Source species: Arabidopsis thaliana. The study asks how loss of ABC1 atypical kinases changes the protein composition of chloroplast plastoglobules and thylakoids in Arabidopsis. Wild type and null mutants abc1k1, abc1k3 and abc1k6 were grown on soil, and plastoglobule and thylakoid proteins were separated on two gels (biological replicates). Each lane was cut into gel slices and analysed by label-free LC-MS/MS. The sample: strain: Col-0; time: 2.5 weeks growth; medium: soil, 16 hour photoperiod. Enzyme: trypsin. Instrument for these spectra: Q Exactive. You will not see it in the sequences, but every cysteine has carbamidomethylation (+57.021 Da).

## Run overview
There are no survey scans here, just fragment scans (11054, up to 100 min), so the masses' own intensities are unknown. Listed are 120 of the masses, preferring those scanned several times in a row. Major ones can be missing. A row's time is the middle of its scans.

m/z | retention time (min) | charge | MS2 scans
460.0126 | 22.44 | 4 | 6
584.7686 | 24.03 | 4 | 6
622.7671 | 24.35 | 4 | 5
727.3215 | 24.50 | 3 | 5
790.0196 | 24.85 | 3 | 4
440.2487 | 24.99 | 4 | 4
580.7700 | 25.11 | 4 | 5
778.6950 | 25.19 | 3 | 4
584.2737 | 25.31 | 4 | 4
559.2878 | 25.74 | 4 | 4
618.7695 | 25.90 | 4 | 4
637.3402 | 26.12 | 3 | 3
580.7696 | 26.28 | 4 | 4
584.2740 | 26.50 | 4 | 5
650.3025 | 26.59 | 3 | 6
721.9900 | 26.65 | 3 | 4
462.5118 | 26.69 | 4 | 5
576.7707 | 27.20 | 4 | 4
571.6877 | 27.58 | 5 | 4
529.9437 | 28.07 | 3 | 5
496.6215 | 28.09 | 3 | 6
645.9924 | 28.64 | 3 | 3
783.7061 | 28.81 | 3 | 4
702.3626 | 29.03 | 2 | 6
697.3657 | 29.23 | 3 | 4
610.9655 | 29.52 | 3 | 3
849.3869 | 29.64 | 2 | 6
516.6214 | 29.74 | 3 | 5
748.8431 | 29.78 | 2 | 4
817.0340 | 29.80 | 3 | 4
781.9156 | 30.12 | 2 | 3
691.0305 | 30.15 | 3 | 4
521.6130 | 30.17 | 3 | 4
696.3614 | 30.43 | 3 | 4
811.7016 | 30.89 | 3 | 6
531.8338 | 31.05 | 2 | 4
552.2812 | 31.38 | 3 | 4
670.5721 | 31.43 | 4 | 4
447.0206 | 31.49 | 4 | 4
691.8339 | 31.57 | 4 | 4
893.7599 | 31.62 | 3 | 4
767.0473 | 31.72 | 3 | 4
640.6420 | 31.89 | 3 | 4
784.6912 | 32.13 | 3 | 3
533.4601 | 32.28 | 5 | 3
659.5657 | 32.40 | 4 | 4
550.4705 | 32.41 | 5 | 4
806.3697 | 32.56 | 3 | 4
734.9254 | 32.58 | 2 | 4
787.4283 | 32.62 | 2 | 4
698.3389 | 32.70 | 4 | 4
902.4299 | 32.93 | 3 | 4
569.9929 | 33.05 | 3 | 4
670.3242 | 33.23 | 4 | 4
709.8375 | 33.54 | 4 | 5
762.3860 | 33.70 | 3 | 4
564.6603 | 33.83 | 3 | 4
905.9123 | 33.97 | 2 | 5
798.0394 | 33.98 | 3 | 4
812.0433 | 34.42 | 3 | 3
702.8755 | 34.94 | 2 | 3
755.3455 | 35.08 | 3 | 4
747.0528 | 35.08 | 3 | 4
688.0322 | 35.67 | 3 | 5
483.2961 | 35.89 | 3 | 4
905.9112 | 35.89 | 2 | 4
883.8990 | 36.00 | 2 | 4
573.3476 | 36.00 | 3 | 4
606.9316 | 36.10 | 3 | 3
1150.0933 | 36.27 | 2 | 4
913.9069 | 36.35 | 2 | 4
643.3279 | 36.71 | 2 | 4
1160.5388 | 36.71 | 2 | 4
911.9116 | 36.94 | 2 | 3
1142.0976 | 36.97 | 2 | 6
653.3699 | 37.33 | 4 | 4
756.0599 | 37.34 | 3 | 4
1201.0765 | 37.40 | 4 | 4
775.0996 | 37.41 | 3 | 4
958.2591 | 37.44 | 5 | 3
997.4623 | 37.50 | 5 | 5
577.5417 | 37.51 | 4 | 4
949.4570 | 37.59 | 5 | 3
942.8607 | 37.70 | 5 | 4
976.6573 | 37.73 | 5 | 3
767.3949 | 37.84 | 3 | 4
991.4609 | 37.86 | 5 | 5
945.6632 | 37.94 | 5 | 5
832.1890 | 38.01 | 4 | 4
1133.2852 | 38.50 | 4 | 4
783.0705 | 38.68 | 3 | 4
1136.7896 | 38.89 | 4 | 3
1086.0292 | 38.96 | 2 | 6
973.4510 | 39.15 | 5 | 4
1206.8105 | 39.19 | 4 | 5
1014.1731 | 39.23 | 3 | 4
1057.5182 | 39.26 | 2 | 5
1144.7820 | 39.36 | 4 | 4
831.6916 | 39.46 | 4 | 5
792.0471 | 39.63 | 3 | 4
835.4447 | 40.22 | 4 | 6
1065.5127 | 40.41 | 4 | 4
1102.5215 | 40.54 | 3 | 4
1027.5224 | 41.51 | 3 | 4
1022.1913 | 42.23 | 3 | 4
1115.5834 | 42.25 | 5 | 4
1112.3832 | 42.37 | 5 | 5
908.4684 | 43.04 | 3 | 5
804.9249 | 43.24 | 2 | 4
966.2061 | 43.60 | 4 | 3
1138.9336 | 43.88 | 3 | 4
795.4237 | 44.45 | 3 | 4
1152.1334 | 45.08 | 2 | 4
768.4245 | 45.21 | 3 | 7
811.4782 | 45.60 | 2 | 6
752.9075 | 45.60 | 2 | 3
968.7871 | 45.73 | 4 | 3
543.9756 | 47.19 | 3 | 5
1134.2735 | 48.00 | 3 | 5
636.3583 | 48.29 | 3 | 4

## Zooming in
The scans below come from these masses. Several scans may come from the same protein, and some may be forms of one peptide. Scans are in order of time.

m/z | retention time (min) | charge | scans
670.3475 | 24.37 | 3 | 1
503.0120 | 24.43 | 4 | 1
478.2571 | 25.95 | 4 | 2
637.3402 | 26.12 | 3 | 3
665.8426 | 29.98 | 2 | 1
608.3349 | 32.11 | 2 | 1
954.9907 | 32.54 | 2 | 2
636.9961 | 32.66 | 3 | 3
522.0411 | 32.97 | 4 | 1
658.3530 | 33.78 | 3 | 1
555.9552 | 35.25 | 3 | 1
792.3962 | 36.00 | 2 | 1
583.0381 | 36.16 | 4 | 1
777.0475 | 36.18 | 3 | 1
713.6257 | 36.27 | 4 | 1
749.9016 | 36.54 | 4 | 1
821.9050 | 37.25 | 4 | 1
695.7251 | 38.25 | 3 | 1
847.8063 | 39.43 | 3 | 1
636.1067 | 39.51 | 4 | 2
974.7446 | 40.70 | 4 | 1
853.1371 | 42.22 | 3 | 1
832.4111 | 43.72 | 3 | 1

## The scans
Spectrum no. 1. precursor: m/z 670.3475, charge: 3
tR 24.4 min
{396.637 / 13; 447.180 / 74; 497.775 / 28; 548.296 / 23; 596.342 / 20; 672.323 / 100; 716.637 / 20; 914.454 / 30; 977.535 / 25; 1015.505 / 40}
Interpretation: GDHKEKISVTLEPKPDES
Match probability: 0.60
Ions assigned:
- 447.18: y4
- 672.32: y6
- 914.45: y8
- 1015.51: y9
- 497.78: b9++
- 548.30: b10++

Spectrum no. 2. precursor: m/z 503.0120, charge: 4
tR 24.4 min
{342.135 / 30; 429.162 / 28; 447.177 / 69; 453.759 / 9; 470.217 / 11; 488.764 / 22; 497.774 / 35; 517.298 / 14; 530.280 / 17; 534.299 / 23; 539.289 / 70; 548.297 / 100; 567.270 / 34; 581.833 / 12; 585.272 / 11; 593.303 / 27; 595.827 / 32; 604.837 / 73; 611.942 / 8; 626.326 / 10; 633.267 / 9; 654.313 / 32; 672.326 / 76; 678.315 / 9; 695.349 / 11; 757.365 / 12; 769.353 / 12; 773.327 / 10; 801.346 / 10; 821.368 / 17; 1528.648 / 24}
Interpretation: GDHKEKISVTLEPKPDES
Match probability: 0.90
Ions assigned:
- 447.18: y4
- 672.33: y6
- 695.35: b6
- 497.77: b9++
- 548.30: b10++
- 604.84: b11++
- 429.16: y4-H2O
- 654.31: y6-H2O
- 678.32: b6-NH3
- 488.76: b9-H2O++
- 539.29: b10-H2O++
- 595.83: b11-H2O++

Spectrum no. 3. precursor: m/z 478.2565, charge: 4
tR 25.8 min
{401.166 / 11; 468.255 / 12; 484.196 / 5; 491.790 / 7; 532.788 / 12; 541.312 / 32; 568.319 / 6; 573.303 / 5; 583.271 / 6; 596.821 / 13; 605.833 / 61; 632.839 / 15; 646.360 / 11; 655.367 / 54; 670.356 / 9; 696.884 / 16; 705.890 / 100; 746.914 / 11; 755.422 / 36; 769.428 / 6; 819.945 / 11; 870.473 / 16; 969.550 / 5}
Interpretation: VGDEVTVEVLRGDHKEK
Match probability: 0.90
Ions assigned:
- 541.31: y4
- 605.83: y10++
- 655.37: y11++
- 705.89: y12++
- 755.42: y13++
- 819.95: y14++
- 401.17: b4
- 596.82: y10-H2O++
- 646.36: y11-H2O++
- 696.88: y12-H2O++
- 746.91: y13-NH3++
- 583.27: b6-H2O

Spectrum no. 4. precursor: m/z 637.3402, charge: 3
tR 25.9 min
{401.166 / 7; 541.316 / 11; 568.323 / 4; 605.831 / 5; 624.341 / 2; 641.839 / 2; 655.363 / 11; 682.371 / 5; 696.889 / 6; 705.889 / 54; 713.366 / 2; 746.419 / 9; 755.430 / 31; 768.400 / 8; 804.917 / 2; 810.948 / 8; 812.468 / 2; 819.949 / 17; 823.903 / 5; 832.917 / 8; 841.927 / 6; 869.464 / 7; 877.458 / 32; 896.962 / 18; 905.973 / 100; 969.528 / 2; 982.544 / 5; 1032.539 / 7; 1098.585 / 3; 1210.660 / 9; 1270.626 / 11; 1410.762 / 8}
The same neutral mass as scan 3, in a different charge state and at about the same time. Shared peaks include that scan's b4, y4, y10++, y11++, y12++, y13++ and y14++.
Interpretation: VGDEVTVEVLRGDHKEK
Match probability: 0.99
Ions assigned:
- 541.32: y4
- 713.37: y6
- 869.46: y7
- 982.54: y8
- 1210.66: y10
- 605.83: y10++
- 655.36: y11++
- 1410.76: y12
- 705.89: y12++
- 755.43: y13++
- 819.95: y14++
- 877.46: y15++
- 905.97: y16++
- 401.17: b4
- 696.89: y12-H2O++
- 746.42: y13-H2O++
- 810.95: y14-H2O++
- 896.96: y16-H2O++

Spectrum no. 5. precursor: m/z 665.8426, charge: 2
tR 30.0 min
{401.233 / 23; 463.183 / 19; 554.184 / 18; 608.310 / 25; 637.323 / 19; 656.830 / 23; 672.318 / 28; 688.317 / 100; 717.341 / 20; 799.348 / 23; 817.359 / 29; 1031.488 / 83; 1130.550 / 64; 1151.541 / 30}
Interpretation: ISVTLEP[+15.9949]KPDES
Match probability: 0.20
Also possible: ISVTLEPKP[+15.9949]DES, probability 0.20
Too few site-determining ions to place the modification firmly.
Ions assigned, taking the likeliest candidate:
- 688.32: y6
- 817.36: y7
- 1031.49: y9
- 1130.55: y10
- 401.23: b4
- 799.35: y7-H2O
- 656.83: prec-H2O++

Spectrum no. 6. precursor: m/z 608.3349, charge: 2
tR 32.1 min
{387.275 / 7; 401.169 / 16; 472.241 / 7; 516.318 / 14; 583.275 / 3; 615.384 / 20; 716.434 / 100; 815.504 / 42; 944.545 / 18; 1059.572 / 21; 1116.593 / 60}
Relative to scan 4, this peptide measures about 694.34 Da lighter. Shared peaks include that scan's b4. Moved by the same mass: that scan's y10 to 516.32 (y4 here), y12 to 716.43 (y6 here).
Interpretation: VGDEVTVEVLR
Match probability: 0.99
Ions assigned:
- 387.28: y3
- 516.32: y4
- 615.38: y5
- 716.43: y6
- 815.50: y7
- 944.55: y8
- 1059.57: y9
- 1116.59: y10
- 401.17: b4
- 583.28: b6-H2O

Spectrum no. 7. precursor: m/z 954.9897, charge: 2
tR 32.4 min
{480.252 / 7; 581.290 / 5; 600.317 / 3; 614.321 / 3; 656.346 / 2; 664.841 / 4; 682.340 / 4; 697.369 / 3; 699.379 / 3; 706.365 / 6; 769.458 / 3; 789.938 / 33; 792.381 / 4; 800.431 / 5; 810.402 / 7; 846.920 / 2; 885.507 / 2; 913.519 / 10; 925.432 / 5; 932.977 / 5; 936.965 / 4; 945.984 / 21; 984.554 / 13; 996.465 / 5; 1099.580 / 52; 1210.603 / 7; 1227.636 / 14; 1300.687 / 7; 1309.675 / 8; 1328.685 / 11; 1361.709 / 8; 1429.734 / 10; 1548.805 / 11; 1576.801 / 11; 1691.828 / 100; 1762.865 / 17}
Interpretation: GASDLRVTLADQTTFDAK
Match probability: 0.99
Ions assigned:
- 480.25: y4
- 581.29: y5
- 682.34: y6
- 810.40: y7
- 925.43: y8
- 996.47: y9
- 1210.60: y11
- 1309.68: y12
- 789.94: y14++
- 600.32: b6
- 699.38: b7
- 800.43: b8
- 913.52: b9
- 984.55: b10
- 1099.58: b11
- 1227.64: b12
- 614.32: b12++
- 1328.69: b13
- 664.84: b13++
- 1429.73: b14
- 1576.80: b15
- 1691.83: b16
- 1762.87: b17
- 792.38: y7-H2O
- 706.37: b14-H2O++
- 1300.69: a13
- 1548.81: a15
- 945.98: prec-H2O++

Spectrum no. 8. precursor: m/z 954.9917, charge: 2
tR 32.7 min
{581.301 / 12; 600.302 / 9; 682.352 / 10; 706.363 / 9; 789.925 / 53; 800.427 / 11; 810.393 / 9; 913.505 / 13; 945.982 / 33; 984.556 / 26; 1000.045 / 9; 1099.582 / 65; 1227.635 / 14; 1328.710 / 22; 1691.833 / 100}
Same precursor as scan 7 and at about the same time. Shared peaks include scan 7's b10, b11, b12, b16, y5, y6, y7 and y14++.
Interpretation: GASDLRVTLADQTTFDAK
Match probability: 0.99
Ions assigned:
- 581.30: y5
- 682.35: y6
- 810.39: y7
- 789.93: y14++
- 600.30: b6
- 800.43: b8
- 913.51: b9
- 984.56: b10
- 1099.58: b11
- 1227.64: b12
- 1691.83: b16
- 706.36: b14-H2O++
- 945.98: prec-H2O++

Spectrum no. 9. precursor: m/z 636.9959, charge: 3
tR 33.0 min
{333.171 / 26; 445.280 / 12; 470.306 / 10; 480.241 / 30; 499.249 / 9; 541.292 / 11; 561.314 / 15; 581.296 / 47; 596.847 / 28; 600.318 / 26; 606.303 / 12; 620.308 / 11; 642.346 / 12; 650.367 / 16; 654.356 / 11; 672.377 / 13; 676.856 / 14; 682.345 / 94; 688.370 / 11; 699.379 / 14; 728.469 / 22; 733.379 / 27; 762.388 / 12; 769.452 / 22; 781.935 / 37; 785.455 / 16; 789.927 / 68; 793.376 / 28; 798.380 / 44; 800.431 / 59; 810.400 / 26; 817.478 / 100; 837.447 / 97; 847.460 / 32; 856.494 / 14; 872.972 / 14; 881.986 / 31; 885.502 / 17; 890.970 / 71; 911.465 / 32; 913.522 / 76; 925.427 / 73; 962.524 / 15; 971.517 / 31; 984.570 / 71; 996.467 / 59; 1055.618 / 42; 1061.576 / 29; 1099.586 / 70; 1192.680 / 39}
The same neutral mass as scan 7, in a different charge state. The peaks in common include scan 7's b11, y4, y5, y6, y7, y8, y9 and y14++.
Interpretation: GASDLRVTLADQTTFDAK
Match probability: 0.99
Ions assigned:
- 333.17: y3
- 480.24: y4
- 581.30: y5
- 682.35: y6
- 810.40: y7
- 925.43: y8
- 996.47: y9
- 733.38: y13++
- 789.93: y14++
- 890.97: y16++
- 600.32: b6
- 699.38: b7
- 800.43: b8
- 913.52: b9
- 1099.59: b11
- 793.38: y7-NH3
- 541.29: b11-H2O++

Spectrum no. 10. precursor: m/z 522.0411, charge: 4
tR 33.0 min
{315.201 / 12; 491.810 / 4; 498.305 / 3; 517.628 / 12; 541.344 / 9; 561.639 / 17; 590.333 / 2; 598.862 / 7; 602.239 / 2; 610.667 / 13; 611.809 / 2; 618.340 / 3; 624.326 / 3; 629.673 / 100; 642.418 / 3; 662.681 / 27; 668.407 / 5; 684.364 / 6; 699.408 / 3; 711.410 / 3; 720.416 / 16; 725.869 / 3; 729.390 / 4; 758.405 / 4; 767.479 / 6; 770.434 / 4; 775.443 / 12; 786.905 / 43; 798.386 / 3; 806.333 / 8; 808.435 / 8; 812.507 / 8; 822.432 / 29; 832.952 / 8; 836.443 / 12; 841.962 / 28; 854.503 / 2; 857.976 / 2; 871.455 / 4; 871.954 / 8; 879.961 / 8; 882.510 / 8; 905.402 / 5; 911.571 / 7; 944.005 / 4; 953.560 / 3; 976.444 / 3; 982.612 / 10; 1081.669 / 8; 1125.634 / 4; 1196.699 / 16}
Interpretation: VVGFDQDKDVAVLRIDAPK
Match probability: 0.99
Ions assigned:
- 315.20: y3
- 699.41: y6
- 812.51: y7
- 911.57: y8
- 982.61: y9
- 491.81: y9++
- 1081.67: y10
- 541.34: y10++
- 1196.70: y11
- 598.86: y11++
- 720.42: y13++
- 841.96: y15++
- 561.64: y15+++
- 610.67: y16+++
- 944.01: y17++
- 629.67: y17+++
- 662.68: y18+++
- 590.33: y11-NH3++
- 711.41: y13-H2O++
- 775.44: y14-H2O++
- 832.95: y15-H2O++
- 498.31: internal LRID

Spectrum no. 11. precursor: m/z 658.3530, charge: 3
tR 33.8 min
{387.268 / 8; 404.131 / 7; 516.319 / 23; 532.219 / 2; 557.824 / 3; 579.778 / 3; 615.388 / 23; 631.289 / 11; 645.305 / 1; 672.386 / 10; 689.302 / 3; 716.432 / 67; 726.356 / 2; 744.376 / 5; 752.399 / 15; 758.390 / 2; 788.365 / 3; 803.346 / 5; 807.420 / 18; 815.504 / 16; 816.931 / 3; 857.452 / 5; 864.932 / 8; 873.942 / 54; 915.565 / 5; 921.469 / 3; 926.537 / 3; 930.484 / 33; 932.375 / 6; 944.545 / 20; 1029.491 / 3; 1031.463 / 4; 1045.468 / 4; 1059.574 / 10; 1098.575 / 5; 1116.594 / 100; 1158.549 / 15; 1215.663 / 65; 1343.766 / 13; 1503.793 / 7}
Compared with scan 6, the neutral mass is about 757.38 Da heavier. Recurring here: that scan's y3, y4, y5, y6, y7, y8, y9 and y10. Shifted by that mass: scan 6's b4 to 1158.55 (b10 here).
Interpretation: ILDQCKVGDEVTVEVLR
Match probability: 0.99
Ions assigned:
- 387.27: y3
- 516.32: y4
- 615.39: y5
- 716.43: y6
- 815.50: y7
- 944.55: y8
- 1059.57: y9
- 1116.59: y10
- 1215.66: y11
- 1343.77: y12
- 672.39: y12++
- 1503.79: y13
- 752.40: y13++
- 873.94: y15++
- 930.48: y16++
- 758.39: b6
- 857.45: b7
- 1158.55: b10
- 579.78: b10++
- 926.54: y8-H2O
- 1098.58: y10-H2O
- 807.42: y14-H2O++
- 864.93: y15-H2O++
- 921.47: y16-H2O++
- 532.22: internal DQCK

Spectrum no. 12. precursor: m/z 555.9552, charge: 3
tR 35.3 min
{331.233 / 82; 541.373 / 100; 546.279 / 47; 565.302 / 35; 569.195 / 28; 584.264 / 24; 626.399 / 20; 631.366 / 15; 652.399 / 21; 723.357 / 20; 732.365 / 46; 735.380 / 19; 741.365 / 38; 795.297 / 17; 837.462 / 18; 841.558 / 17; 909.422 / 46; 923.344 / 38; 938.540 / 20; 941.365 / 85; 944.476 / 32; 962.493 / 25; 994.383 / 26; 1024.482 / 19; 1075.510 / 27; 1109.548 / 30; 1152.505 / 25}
Interpretation: LASGEVFGPDQPIALK with an aluminium ion in place of three protons (+23.958 Da); the site is not settled
Match probability: 0.40
Ions assigned:
- 331.23: y3
- 541.37: y5
- 962.49: y9
- 1109.55: y10
- 741.37: y14++
- 652.40: y6-NH3
- 944.48: y9-H2O
- 546.28: y10-H2O++
- 732.37: y14-H2O++

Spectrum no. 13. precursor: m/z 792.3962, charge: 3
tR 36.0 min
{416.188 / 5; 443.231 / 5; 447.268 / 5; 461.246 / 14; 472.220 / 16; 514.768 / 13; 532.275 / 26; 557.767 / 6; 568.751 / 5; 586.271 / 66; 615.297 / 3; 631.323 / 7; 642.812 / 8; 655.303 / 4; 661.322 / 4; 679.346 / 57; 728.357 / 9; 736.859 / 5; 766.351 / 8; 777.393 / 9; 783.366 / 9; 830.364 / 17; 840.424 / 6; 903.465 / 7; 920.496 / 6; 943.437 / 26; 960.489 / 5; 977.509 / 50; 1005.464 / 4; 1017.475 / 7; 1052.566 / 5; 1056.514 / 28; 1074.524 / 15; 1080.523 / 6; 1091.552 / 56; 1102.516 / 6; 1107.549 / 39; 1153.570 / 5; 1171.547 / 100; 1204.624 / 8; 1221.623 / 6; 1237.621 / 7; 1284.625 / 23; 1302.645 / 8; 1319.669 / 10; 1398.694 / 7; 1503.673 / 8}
Interpretation: GPGM[+15.9949]ERADLLDINGQIFAEQGK
Match probability: 0.90
Ions assigned:
- 532.28: y5
- 679.35: y6
- 920.50: y8
- 977.51: y9
- 1091.55: y10
- 1204.62: y11
- 1319.67: y12
- 943.44: b9
- 472.22: b9++
- 1056.51: b10
- 1171.55: b11
- 586.27: b11++
- 1284.63: b12
- 642.81: b12++
- 1398.69: b13
- 728.36: b14++
- 443.23: y4-H2O
- 661.32: y6-H2O
- 903.47: y8-NH3
- 960.49: y9-NH3
- 1074.52: y10-NH3
- 1302.65: y12-NH3
- 1102.52: y20-NH3++
- 766.35: b8-CH4SO
- 1107.55: b11-CH4SO
- 783.37: b15-H2O++

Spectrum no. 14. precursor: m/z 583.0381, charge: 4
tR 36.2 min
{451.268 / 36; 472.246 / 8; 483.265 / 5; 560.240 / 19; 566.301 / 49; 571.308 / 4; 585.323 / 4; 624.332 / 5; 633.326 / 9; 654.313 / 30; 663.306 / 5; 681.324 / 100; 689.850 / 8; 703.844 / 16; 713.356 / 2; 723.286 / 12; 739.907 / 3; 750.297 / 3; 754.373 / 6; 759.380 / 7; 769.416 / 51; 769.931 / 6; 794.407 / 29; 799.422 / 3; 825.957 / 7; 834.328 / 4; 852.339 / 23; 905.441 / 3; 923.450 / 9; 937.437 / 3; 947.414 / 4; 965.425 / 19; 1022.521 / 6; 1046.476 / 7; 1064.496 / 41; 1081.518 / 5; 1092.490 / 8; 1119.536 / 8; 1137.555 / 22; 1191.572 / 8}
Interpretation: SKGDGDYELVKDVEIDDYLR
Match probability: 0.99
Ions assigned:
- 451.27: y3
- 566.30: y4
- 681.32: y5
- 794.41: y6
- 923.45: y7
- 1022.52: y8
- 1137.56: y9
- 633.33: y10++
- 560.24: b6
- 852.34: b8
- 965.43: b9
- 1064.50: b10
- 654.31: b12++
- 703.84: b13++
- 663.31: y5-H2O
- 905.44: y7-H2O
- 1119.54: y9-H2O
- 834.33: b8-H2O
- 947.41: b9-H2O
- 1046.48: b10-H2O
- 937.44: a9
- 472.25: internal KDVE

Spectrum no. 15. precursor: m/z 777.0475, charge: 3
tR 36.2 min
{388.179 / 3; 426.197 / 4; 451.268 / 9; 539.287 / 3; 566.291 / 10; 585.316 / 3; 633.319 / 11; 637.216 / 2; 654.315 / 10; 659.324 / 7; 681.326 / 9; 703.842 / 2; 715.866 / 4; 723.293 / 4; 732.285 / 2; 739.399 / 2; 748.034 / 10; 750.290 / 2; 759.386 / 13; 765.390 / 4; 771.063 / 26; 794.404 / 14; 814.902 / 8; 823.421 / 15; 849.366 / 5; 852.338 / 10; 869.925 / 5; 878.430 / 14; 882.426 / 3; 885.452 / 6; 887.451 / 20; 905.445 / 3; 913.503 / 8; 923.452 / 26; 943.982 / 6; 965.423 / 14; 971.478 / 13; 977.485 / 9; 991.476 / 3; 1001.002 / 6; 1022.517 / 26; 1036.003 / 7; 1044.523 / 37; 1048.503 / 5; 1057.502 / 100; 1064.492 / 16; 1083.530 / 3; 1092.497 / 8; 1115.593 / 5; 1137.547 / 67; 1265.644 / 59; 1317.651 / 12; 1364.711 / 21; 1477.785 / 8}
The same neutral mass as scan 14, in a different charge state and at about the same time. Recurring here: scan 14's y3, y4, y5, y6, y7, y8, y9 and y10++.
Interpretation: SKGDGDYELVKDVEIDDYLR
Match probability: 0.99
Ions assigned:
- 451.27: y3
- 566.29: y4
- 681.33: y5
- 794.40: y6
- 923.45: y7
- 1022.52: y8
- 1137.55: y9
- 1265.64: y10
- 633.32: y10++
- 1364.71: y11
- 1477.79: y12
- 739.40: y12++
- 885.45: y14++
- 971.48: y16++
- 1057.50: y18++
- 748.03: y19+++
- 388.18: b4
- 723.29: b7
- 852.34: b8
- 965.42: b9
- 1064.49: b10
- 654.32: b12++
- 703.84: b13++
- 882.43: b16++
- 905.45: y7-H2O
- 1048.50: y18-H2O++

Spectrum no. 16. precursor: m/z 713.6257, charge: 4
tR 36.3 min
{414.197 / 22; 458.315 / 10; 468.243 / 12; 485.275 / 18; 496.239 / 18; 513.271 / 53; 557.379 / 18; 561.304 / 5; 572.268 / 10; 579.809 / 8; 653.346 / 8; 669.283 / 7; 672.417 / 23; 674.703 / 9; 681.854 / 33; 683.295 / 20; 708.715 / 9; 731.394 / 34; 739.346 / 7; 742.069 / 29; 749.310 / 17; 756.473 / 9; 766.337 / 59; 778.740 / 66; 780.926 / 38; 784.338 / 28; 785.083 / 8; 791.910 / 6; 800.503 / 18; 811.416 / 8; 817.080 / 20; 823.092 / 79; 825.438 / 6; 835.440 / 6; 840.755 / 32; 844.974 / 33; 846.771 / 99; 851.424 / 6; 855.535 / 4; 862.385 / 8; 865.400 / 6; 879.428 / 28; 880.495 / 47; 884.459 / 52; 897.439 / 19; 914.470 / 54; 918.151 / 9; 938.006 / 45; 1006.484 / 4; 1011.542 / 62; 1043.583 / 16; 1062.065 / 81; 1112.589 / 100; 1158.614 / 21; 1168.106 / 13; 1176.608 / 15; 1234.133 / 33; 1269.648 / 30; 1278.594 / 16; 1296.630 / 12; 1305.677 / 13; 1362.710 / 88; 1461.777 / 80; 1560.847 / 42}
Interpretation: VTLADQTTFDAKVVGFDQDKDVAVLR
Match probability: 0.90
Ions assigned:
- 458.32: y4
- 557.38: y5
- 800.50: y7
- 1043.58: y9
- 1158.61: y10
- 579.81: y10++
- 1305.68: y11
- 653.35: y11++
- 1362.71: y12
- 681.85: y12++
- 1461.78: y13
- 731.39: y13++
- 1560.85: y14
- 780.93: y14++
- 844.97: y15++
- 880.50: y16++
- 938.01: y17++
- 1011.54: y18++
- 674.70: y18+++
- 1062.07: y19++
- 1112.59: y20++
- 742.07: y20+++
- 1176.61: y21++
- 1234.13: y22++
- 823.09: y22+++
- 1269.65: y23++
- 846.77: y23+++
- 884.46: y24+++
- 918.15: y25+++
- 1168.11: y21-NH3++

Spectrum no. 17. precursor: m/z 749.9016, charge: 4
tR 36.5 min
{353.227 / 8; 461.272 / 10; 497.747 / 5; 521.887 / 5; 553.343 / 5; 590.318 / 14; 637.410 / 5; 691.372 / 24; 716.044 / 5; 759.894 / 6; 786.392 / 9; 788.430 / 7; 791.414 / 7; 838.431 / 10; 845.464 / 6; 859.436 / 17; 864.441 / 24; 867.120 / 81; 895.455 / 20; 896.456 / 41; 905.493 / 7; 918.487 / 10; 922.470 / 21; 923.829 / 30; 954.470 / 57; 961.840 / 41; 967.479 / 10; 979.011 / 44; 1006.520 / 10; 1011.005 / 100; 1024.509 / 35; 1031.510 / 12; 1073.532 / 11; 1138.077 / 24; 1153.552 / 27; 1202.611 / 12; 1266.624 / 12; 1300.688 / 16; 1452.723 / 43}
Interpretation: INGLPVKEVITDHKWLEEGFTESVQK
Match probability: 0.99
Ions assigned:
- 461.27: y4
- 590.32: y5
- 691.37: y6
- 838.43: y7
- 895.46: y8
- 1024.51: y9
- 1153.55: y10
- 1266.62: y11
- 1452.72: y12
- 859.44: y14++
- 967.48: y16++
- 1073.53: y18++
- 716.04: y18+++
- 1138.08: y19++
- 867.12: y22+++
- 923.83: y24+++
- 961.84: y25+++
- 353.23: b7-NH3++

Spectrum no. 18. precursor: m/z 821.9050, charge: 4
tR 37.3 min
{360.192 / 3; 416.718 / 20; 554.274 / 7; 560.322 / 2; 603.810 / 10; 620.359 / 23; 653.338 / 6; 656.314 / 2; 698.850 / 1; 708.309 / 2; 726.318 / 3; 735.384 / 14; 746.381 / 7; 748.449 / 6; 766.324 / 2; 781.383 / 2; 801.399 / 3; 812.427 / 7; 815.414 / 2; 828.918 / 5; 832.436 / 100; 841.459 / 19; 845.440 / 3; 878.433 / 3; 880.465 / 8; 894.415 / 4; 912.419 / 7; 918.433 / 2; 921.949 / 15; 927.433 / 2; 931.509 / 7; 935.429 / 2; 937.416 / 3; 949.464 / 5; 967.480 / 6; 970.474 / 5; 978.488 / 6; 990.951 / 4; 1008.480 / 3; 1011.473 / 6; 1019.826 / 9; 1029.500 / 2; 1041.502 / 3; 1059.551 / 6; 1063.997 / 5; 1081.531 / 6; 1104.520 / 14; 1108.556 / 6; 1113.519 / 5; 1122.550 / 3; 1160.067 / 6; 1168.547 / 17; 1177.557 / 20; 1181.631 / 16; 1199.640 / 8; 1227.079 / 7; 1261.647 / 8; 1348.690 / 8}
Interpretation: AGVFYDKVSNM[+15.9949]TIWGNHSTTQVPDFLNAR
Match probability: 0.99
Ions assigned:
- 620.36: y5
- 735.38: y6
- 832.44: y7
- 416.72: y7++
- 931.51: y8
- 1059.55: y9
- 1261.65: y11
- 1348.69: y12
- 828.92: y15++
- 921.95: y16++
- 978.49: y17++
- 1019.83: y26+++
- 781.38: b7
- 880.47: b8
- 967.48: b9
- 1081.53: b10
- 1113.52: b20++
- 1177.56: b21++
- 1227.08: b22++
- 815.41: y7-NH3
- 949.46: b9-H2O
- 656.31: b12-H2O++
- 1104.52: b20-H2O++
- 1168.55: b21-H2O++

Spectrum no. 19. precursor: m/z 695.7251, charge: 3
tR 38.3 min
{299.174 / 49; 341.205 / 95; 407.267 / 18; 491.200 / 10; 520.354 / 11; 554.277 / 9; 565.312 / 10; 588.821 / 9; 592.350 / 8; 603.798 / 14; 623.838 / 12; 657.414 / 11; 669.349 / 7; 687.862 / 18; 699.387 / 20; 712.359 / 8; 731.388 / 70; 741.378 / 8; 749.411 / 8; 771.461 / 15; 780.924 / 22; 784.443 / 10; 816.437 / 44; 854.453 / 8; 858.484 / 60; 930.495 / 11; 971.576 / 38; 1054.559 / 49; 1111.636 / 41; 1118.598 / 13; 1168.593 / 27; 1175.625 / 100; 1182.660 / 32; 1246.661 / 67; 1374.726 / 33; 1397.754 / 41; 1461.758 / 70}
Interpretation: LINIAVSGAAGM[+15.9949]ISNHLLFK
Match probability: 0.99
Ions assigned:
- 407.27: y3
- 520.35: y4
- 657.41: y5
- 771.46: y6
- 858.48: y7
- 971.58: y8
- 1118.60: y9
- 1175.63: y10
- 1246.66: y11
- 623.84: y11++
- 1374.73: y13
- 687.86: y13++
- 1461.76: y14
- 731.39: y14++
- 780.92: y15++
- 816.44: y16++
- 1111.64: y10-CH4SO
- 1397.75: y14-CH4SO
- 699.39: y14-CH4SO++
- 784.44: y16-CH4SO++
- 299.17: internal NIA

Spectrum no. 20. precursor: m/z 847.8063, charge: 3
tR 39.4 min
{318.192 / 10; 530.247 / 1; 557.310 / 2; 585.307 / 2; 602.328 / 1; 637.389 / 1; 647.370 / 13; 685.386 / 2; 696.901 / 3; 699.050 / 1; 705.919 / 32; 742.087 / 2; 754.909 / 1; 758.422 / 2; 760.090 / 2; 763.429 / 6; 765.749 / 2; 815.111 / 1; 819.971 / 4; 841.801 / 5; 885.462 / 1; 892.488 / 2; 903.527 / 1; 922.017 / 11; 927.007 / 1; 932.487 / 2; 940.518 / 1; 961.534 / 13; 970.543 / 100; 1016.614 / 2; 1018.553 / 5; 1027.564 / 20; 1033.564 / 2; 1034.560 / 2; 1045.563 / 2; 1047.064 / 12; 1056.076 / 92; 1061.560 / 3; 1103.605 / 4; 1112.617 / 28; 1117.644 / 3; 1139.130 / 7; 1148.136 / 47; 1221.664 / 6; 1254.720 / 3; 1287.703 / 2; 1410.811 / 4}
Interpretation: VFAIGNPFGLDHTLTTGVISGLRR
Match probability: 0.90
Ions assigned:
- 637.39: y12++
- 1410.81: y13
- 705.92: y13++
- 763.43: y14++
- 819.97: y15++
- 922.02: y17++
- 970.54: y18++
- 1027.56: y19++
- 1056.08: y20++
- 1112.62: y21++
- 1148.14: y22++
- 1221.66: y23++
- 602.33: b6
- 754.91: y14-NH3++
- 961.53: y18-H2O++
- 1018.55: y19-H2O++
- 1047.06: y20-H2O++
- 1103.61: y21-H2O++
- 1139.13: y22-H2O++
- 585.31: b6-NH3
- 885.46: b9-H2O
- 841.80: prec-H2O+++

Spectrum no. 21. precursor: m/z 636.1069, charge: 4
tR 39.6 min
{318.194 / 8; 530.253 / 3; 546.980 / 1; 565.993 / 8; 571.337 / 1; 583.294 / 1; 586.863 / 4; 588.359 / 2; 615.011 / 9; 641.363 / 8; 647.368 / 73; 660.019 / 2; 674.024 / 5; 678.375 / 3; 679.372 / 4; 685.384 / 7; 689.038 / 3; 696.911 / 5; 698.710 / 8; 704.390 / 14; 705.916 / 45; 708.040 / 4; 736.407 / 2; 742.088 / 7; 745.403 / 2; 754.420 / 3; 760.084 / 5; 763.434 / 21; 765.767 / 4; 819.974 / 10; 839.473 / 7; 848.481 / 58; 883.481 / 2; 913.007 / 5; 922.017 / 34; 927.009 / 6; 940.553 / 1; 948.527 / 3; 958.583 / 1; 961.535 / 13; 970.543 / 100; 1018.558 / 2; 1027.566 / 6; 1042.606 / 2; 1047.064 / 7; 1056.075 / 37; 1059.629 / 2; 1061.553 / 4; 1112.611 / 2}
Same neutral mass as scan 20, at another charge and at about the same time. Recurring here: that scan's y13++, y14++, y15++, y17++, y18++, y19++, y20++ and y21++.
Interpretation: VFAIGNPFGLDHTLTTGVISGLRR
Match probability: 0.99
Ions assigned:
- 588.36: y5
- 958.58: y9
- 1059.63: y10
- 586.86: y11++
- 705.92: y13++
- 763.43: y14++
- 819.97: y15++
- 546.98: y15+++
- 848.48: y16++
- 565.99: y16+++
- 922.02: y17++
- 615.01: y17+++
- 970.54: y18++
- 647.37: y18+++
- 1027.57: y19++
- 685.38: y19+++
- 1056.08: y20++
- 704.39: y20+++
- 1112.61: y21++
- 742.09: y21+++
- 765.77: y22+++
- 571.34: y5-NH3
- 940.55: y9-H2O
- 1042.61: y10-NH3
- 696.91: y13-H2O++
- 754.42: y14-H2O++
- 839.47: y16-H2O++
- 913.01: y17-H2O++
- 961.54: y18-H2O++
- 1018.56: y19-H2O++
- 1047.06: y20-H2O++

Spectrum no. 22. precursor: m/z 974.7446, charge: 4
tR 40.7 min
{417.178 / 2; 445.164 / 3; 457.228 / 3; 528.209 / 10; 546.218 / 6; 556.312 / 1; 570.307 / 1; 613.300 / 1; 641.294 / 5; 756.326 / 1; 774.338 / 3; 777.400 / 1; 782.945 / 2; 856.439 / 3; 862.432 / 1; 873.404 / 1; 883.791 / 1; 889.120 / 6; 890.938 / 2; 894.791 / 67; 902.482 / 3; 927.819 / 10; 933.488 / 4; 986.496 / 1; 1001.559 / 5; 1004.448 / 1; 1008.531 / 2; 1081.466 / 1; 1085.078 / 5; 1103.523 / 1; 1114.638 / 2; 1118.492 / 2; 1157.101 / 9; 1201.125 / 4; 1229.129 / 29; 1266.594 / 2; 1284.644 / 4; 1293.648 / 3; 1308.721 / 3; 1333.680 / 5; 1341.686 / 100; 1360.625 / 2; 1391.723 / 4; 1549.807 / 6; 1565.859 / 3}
Interpretation: [-17.0265]-QDAFTLDVLEVPQGSGSGFVWDKQGHIVTNYHVIR
Match probability: 0.99
Ions assigned:
- 902.48: y7
- 1001.56: y8
- 1114.64: y9
- 1308.72: y11
- 782.95: y13++
- 933.49: y15++
- 1085.08: y18++
- 1157.10: y20++
- 1229.13: y22++
- 862.43: y23+++
- 1341.69: y24++
- 894.79: y24+++
- 927.82: y25+++
- 1008.53: y27+++
- 445.16: b4
- 546.22: b5
- 774.34: b7
- 873.40: b8
- 986.50: b9
- 1284.64: y23-NH3++
- 528.21: b5-H2O
- 641.29: b6-H2O
- 756.33: b7-H2O
- 1293.65: b12-H2O
- 417.18: a4
- 457.23: internal DVLE

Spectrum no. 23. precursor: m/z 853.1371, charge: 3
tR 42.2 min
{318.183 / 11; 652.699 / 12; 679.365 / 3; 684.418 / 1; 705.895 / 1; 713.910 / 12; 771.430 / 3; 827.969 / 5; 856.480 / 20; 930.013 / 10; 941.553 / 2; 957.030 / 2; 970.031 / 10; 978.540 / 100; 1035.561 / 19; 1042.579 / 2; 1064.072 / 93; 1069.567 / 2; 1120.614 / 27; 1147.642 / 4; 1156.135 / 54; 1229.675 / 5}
Interpretation: VFAIGNPFGLDH[+15.9949]TLTTGVISGLRR
Match probability: 0.35
Ions assigned:
- 713.91: y13++
- 771.43: y14++
- 827.97: y15++
- 856.48: y16++
- 930.01: y17++
- 978.54: y18++
- 1035.56: y19++
- 1064.07: y20++
- 1120.61: y21++
- 1156.14: y22++
- 1229.68: y23++
- 318.18: b3
- 684.42: y6-NH3
- 941.55: y9-NH3
- 970.03: y18-NH3++

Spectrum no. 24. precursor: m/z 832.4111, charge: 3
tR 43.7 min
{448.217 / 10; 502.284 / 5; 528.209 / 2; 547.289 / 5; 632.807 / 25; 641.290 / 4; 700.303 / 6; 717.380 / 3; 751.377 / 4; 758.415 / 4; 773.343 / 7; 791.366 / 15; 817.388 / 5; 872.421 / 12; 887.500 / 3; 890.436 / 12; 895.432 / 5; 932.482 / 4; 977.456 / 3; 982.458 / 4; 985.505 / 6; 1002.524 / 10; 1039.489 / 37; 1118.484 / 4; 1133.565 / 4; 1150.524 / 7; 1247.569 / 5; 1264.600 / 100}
Interpretation: QDAFTLDVLEVPQGSGSGFVWDK
Match probability: 0.90
Ions assigned:
- 448.22: y3
- 547.29: y4
- 751.38: y6
- 895.43: y8
- 982.46: y9
- 1039.49: y10
- 1264.60: y12
- 632.81: y12++
- 791.37: b7
- 890.44: b8
- 1150.52: y11-NH3
- 1247.57: y12-NH3
- 773.34: b7-H2O
- 872.42: b8-H2O
- 985.51: b9-H2O

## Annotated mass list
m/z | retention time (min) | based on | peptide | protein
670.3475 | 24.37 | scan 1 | GDHKEKISVTLEPKPDES (uncertain) | DEGP1, if the peptide is right
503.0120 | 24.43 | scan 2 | GDHKEKISVTLEPKPDES | DEGP1
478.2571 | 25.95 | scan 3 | VGDEVTVEVLRGDHKEK | DEGP1
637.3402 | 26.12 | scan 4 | VGDEVTVEVLRGDHKEK | DEGP1
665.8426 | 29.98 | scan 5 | ISVTLEP[+15.9949]KPDES (only a guess) | DEGP1, if the peptide is right
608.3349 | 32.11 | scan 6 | VGDEVTVEVLR | DEGP1
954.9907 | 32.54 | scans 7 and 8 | GASDLRVTLADQTTFDAK | DEGP1
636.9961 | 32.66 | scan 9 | GASDLRVTLADQTTFDAK | DEGP1
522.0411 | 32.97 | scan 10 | VVGFDQDKDVAVLRIDAPK | DEGP1
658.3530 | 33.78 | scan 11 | ILDQCKVGDEVTVEVLR | DEGP1
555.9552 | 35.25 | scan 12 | LASGEVFGPDQPIALK with an aluminium ion in place of three protons (+23.958 Da); the site is not settled (only a guess) | At5g58330, if the peptide is right
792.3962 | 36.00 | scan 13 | GPGM[+15.9949]ERADLLDINGQIFAEQGK | At5g58330
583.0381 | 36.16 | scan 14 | SKGDGDYELVKDVEIDDYLR | At5g58330
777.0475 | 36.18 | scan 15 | SKGDGDYELVKDVEIDDYLR | At5g58330
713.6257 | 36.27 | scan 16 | VTLADQTTFDAKVVGFDQDKDVAVLR | DEGP1
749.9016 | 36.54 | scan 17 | INGLPVKEVITDHKWLEEGFTESVQK | At5g58330
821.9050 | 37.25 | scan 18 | AGVFYDKVSNM[+15.9949]TIWGNHSTTQVPDFLNAR | At5g58330
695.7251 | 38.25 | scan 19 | LINIAVSGAAGM[+15.9949]ISNHLLFK | At5g58330
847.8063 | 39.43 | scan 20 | VFAIGNPFGLDHTLTTGVISGLRR | DEGP1
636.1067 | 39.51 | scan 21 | VFAIGNPFGLDHTLTTGVISGLRR | DEGP1
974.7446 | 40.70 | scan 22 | [-17.0265]-QDAFTLDVLEVPQGSGSGFVWDKQGHIVTNYHVIR | DEGP1
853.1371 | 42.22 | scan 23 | VFAIGNPFGLDH[+15.9949]TLTTGVISGLRR (only a guess) | DEGP1, if the peptide is right
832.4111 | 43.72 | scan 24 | QDAFTLDVLEVPQGSGSGFVWDK | DEGP1

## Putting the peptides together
- Scans 2, 3, 4, 6, 7, 8, 9, 10, 11, 16, 20, 21, 22 and 24: 10 peptides of Protease Do-like 1, chloroplastic (DEGP1, O22609). These scans cover residues 142-213, 233-256 and 405-439 of its 439 residues. Scans 1, 5 and 23 may belong here too.
- Scans 13, 14, 15, 17, 18 and 19: 5 peptides of Malate dehydrogenase [NADP], chloroplastic (At5g58330, Q8H1E2). These scans cover residues 99-118, 188-209, 266-320 and 383-402 of its 443 residues. Scan 12 may belong here too.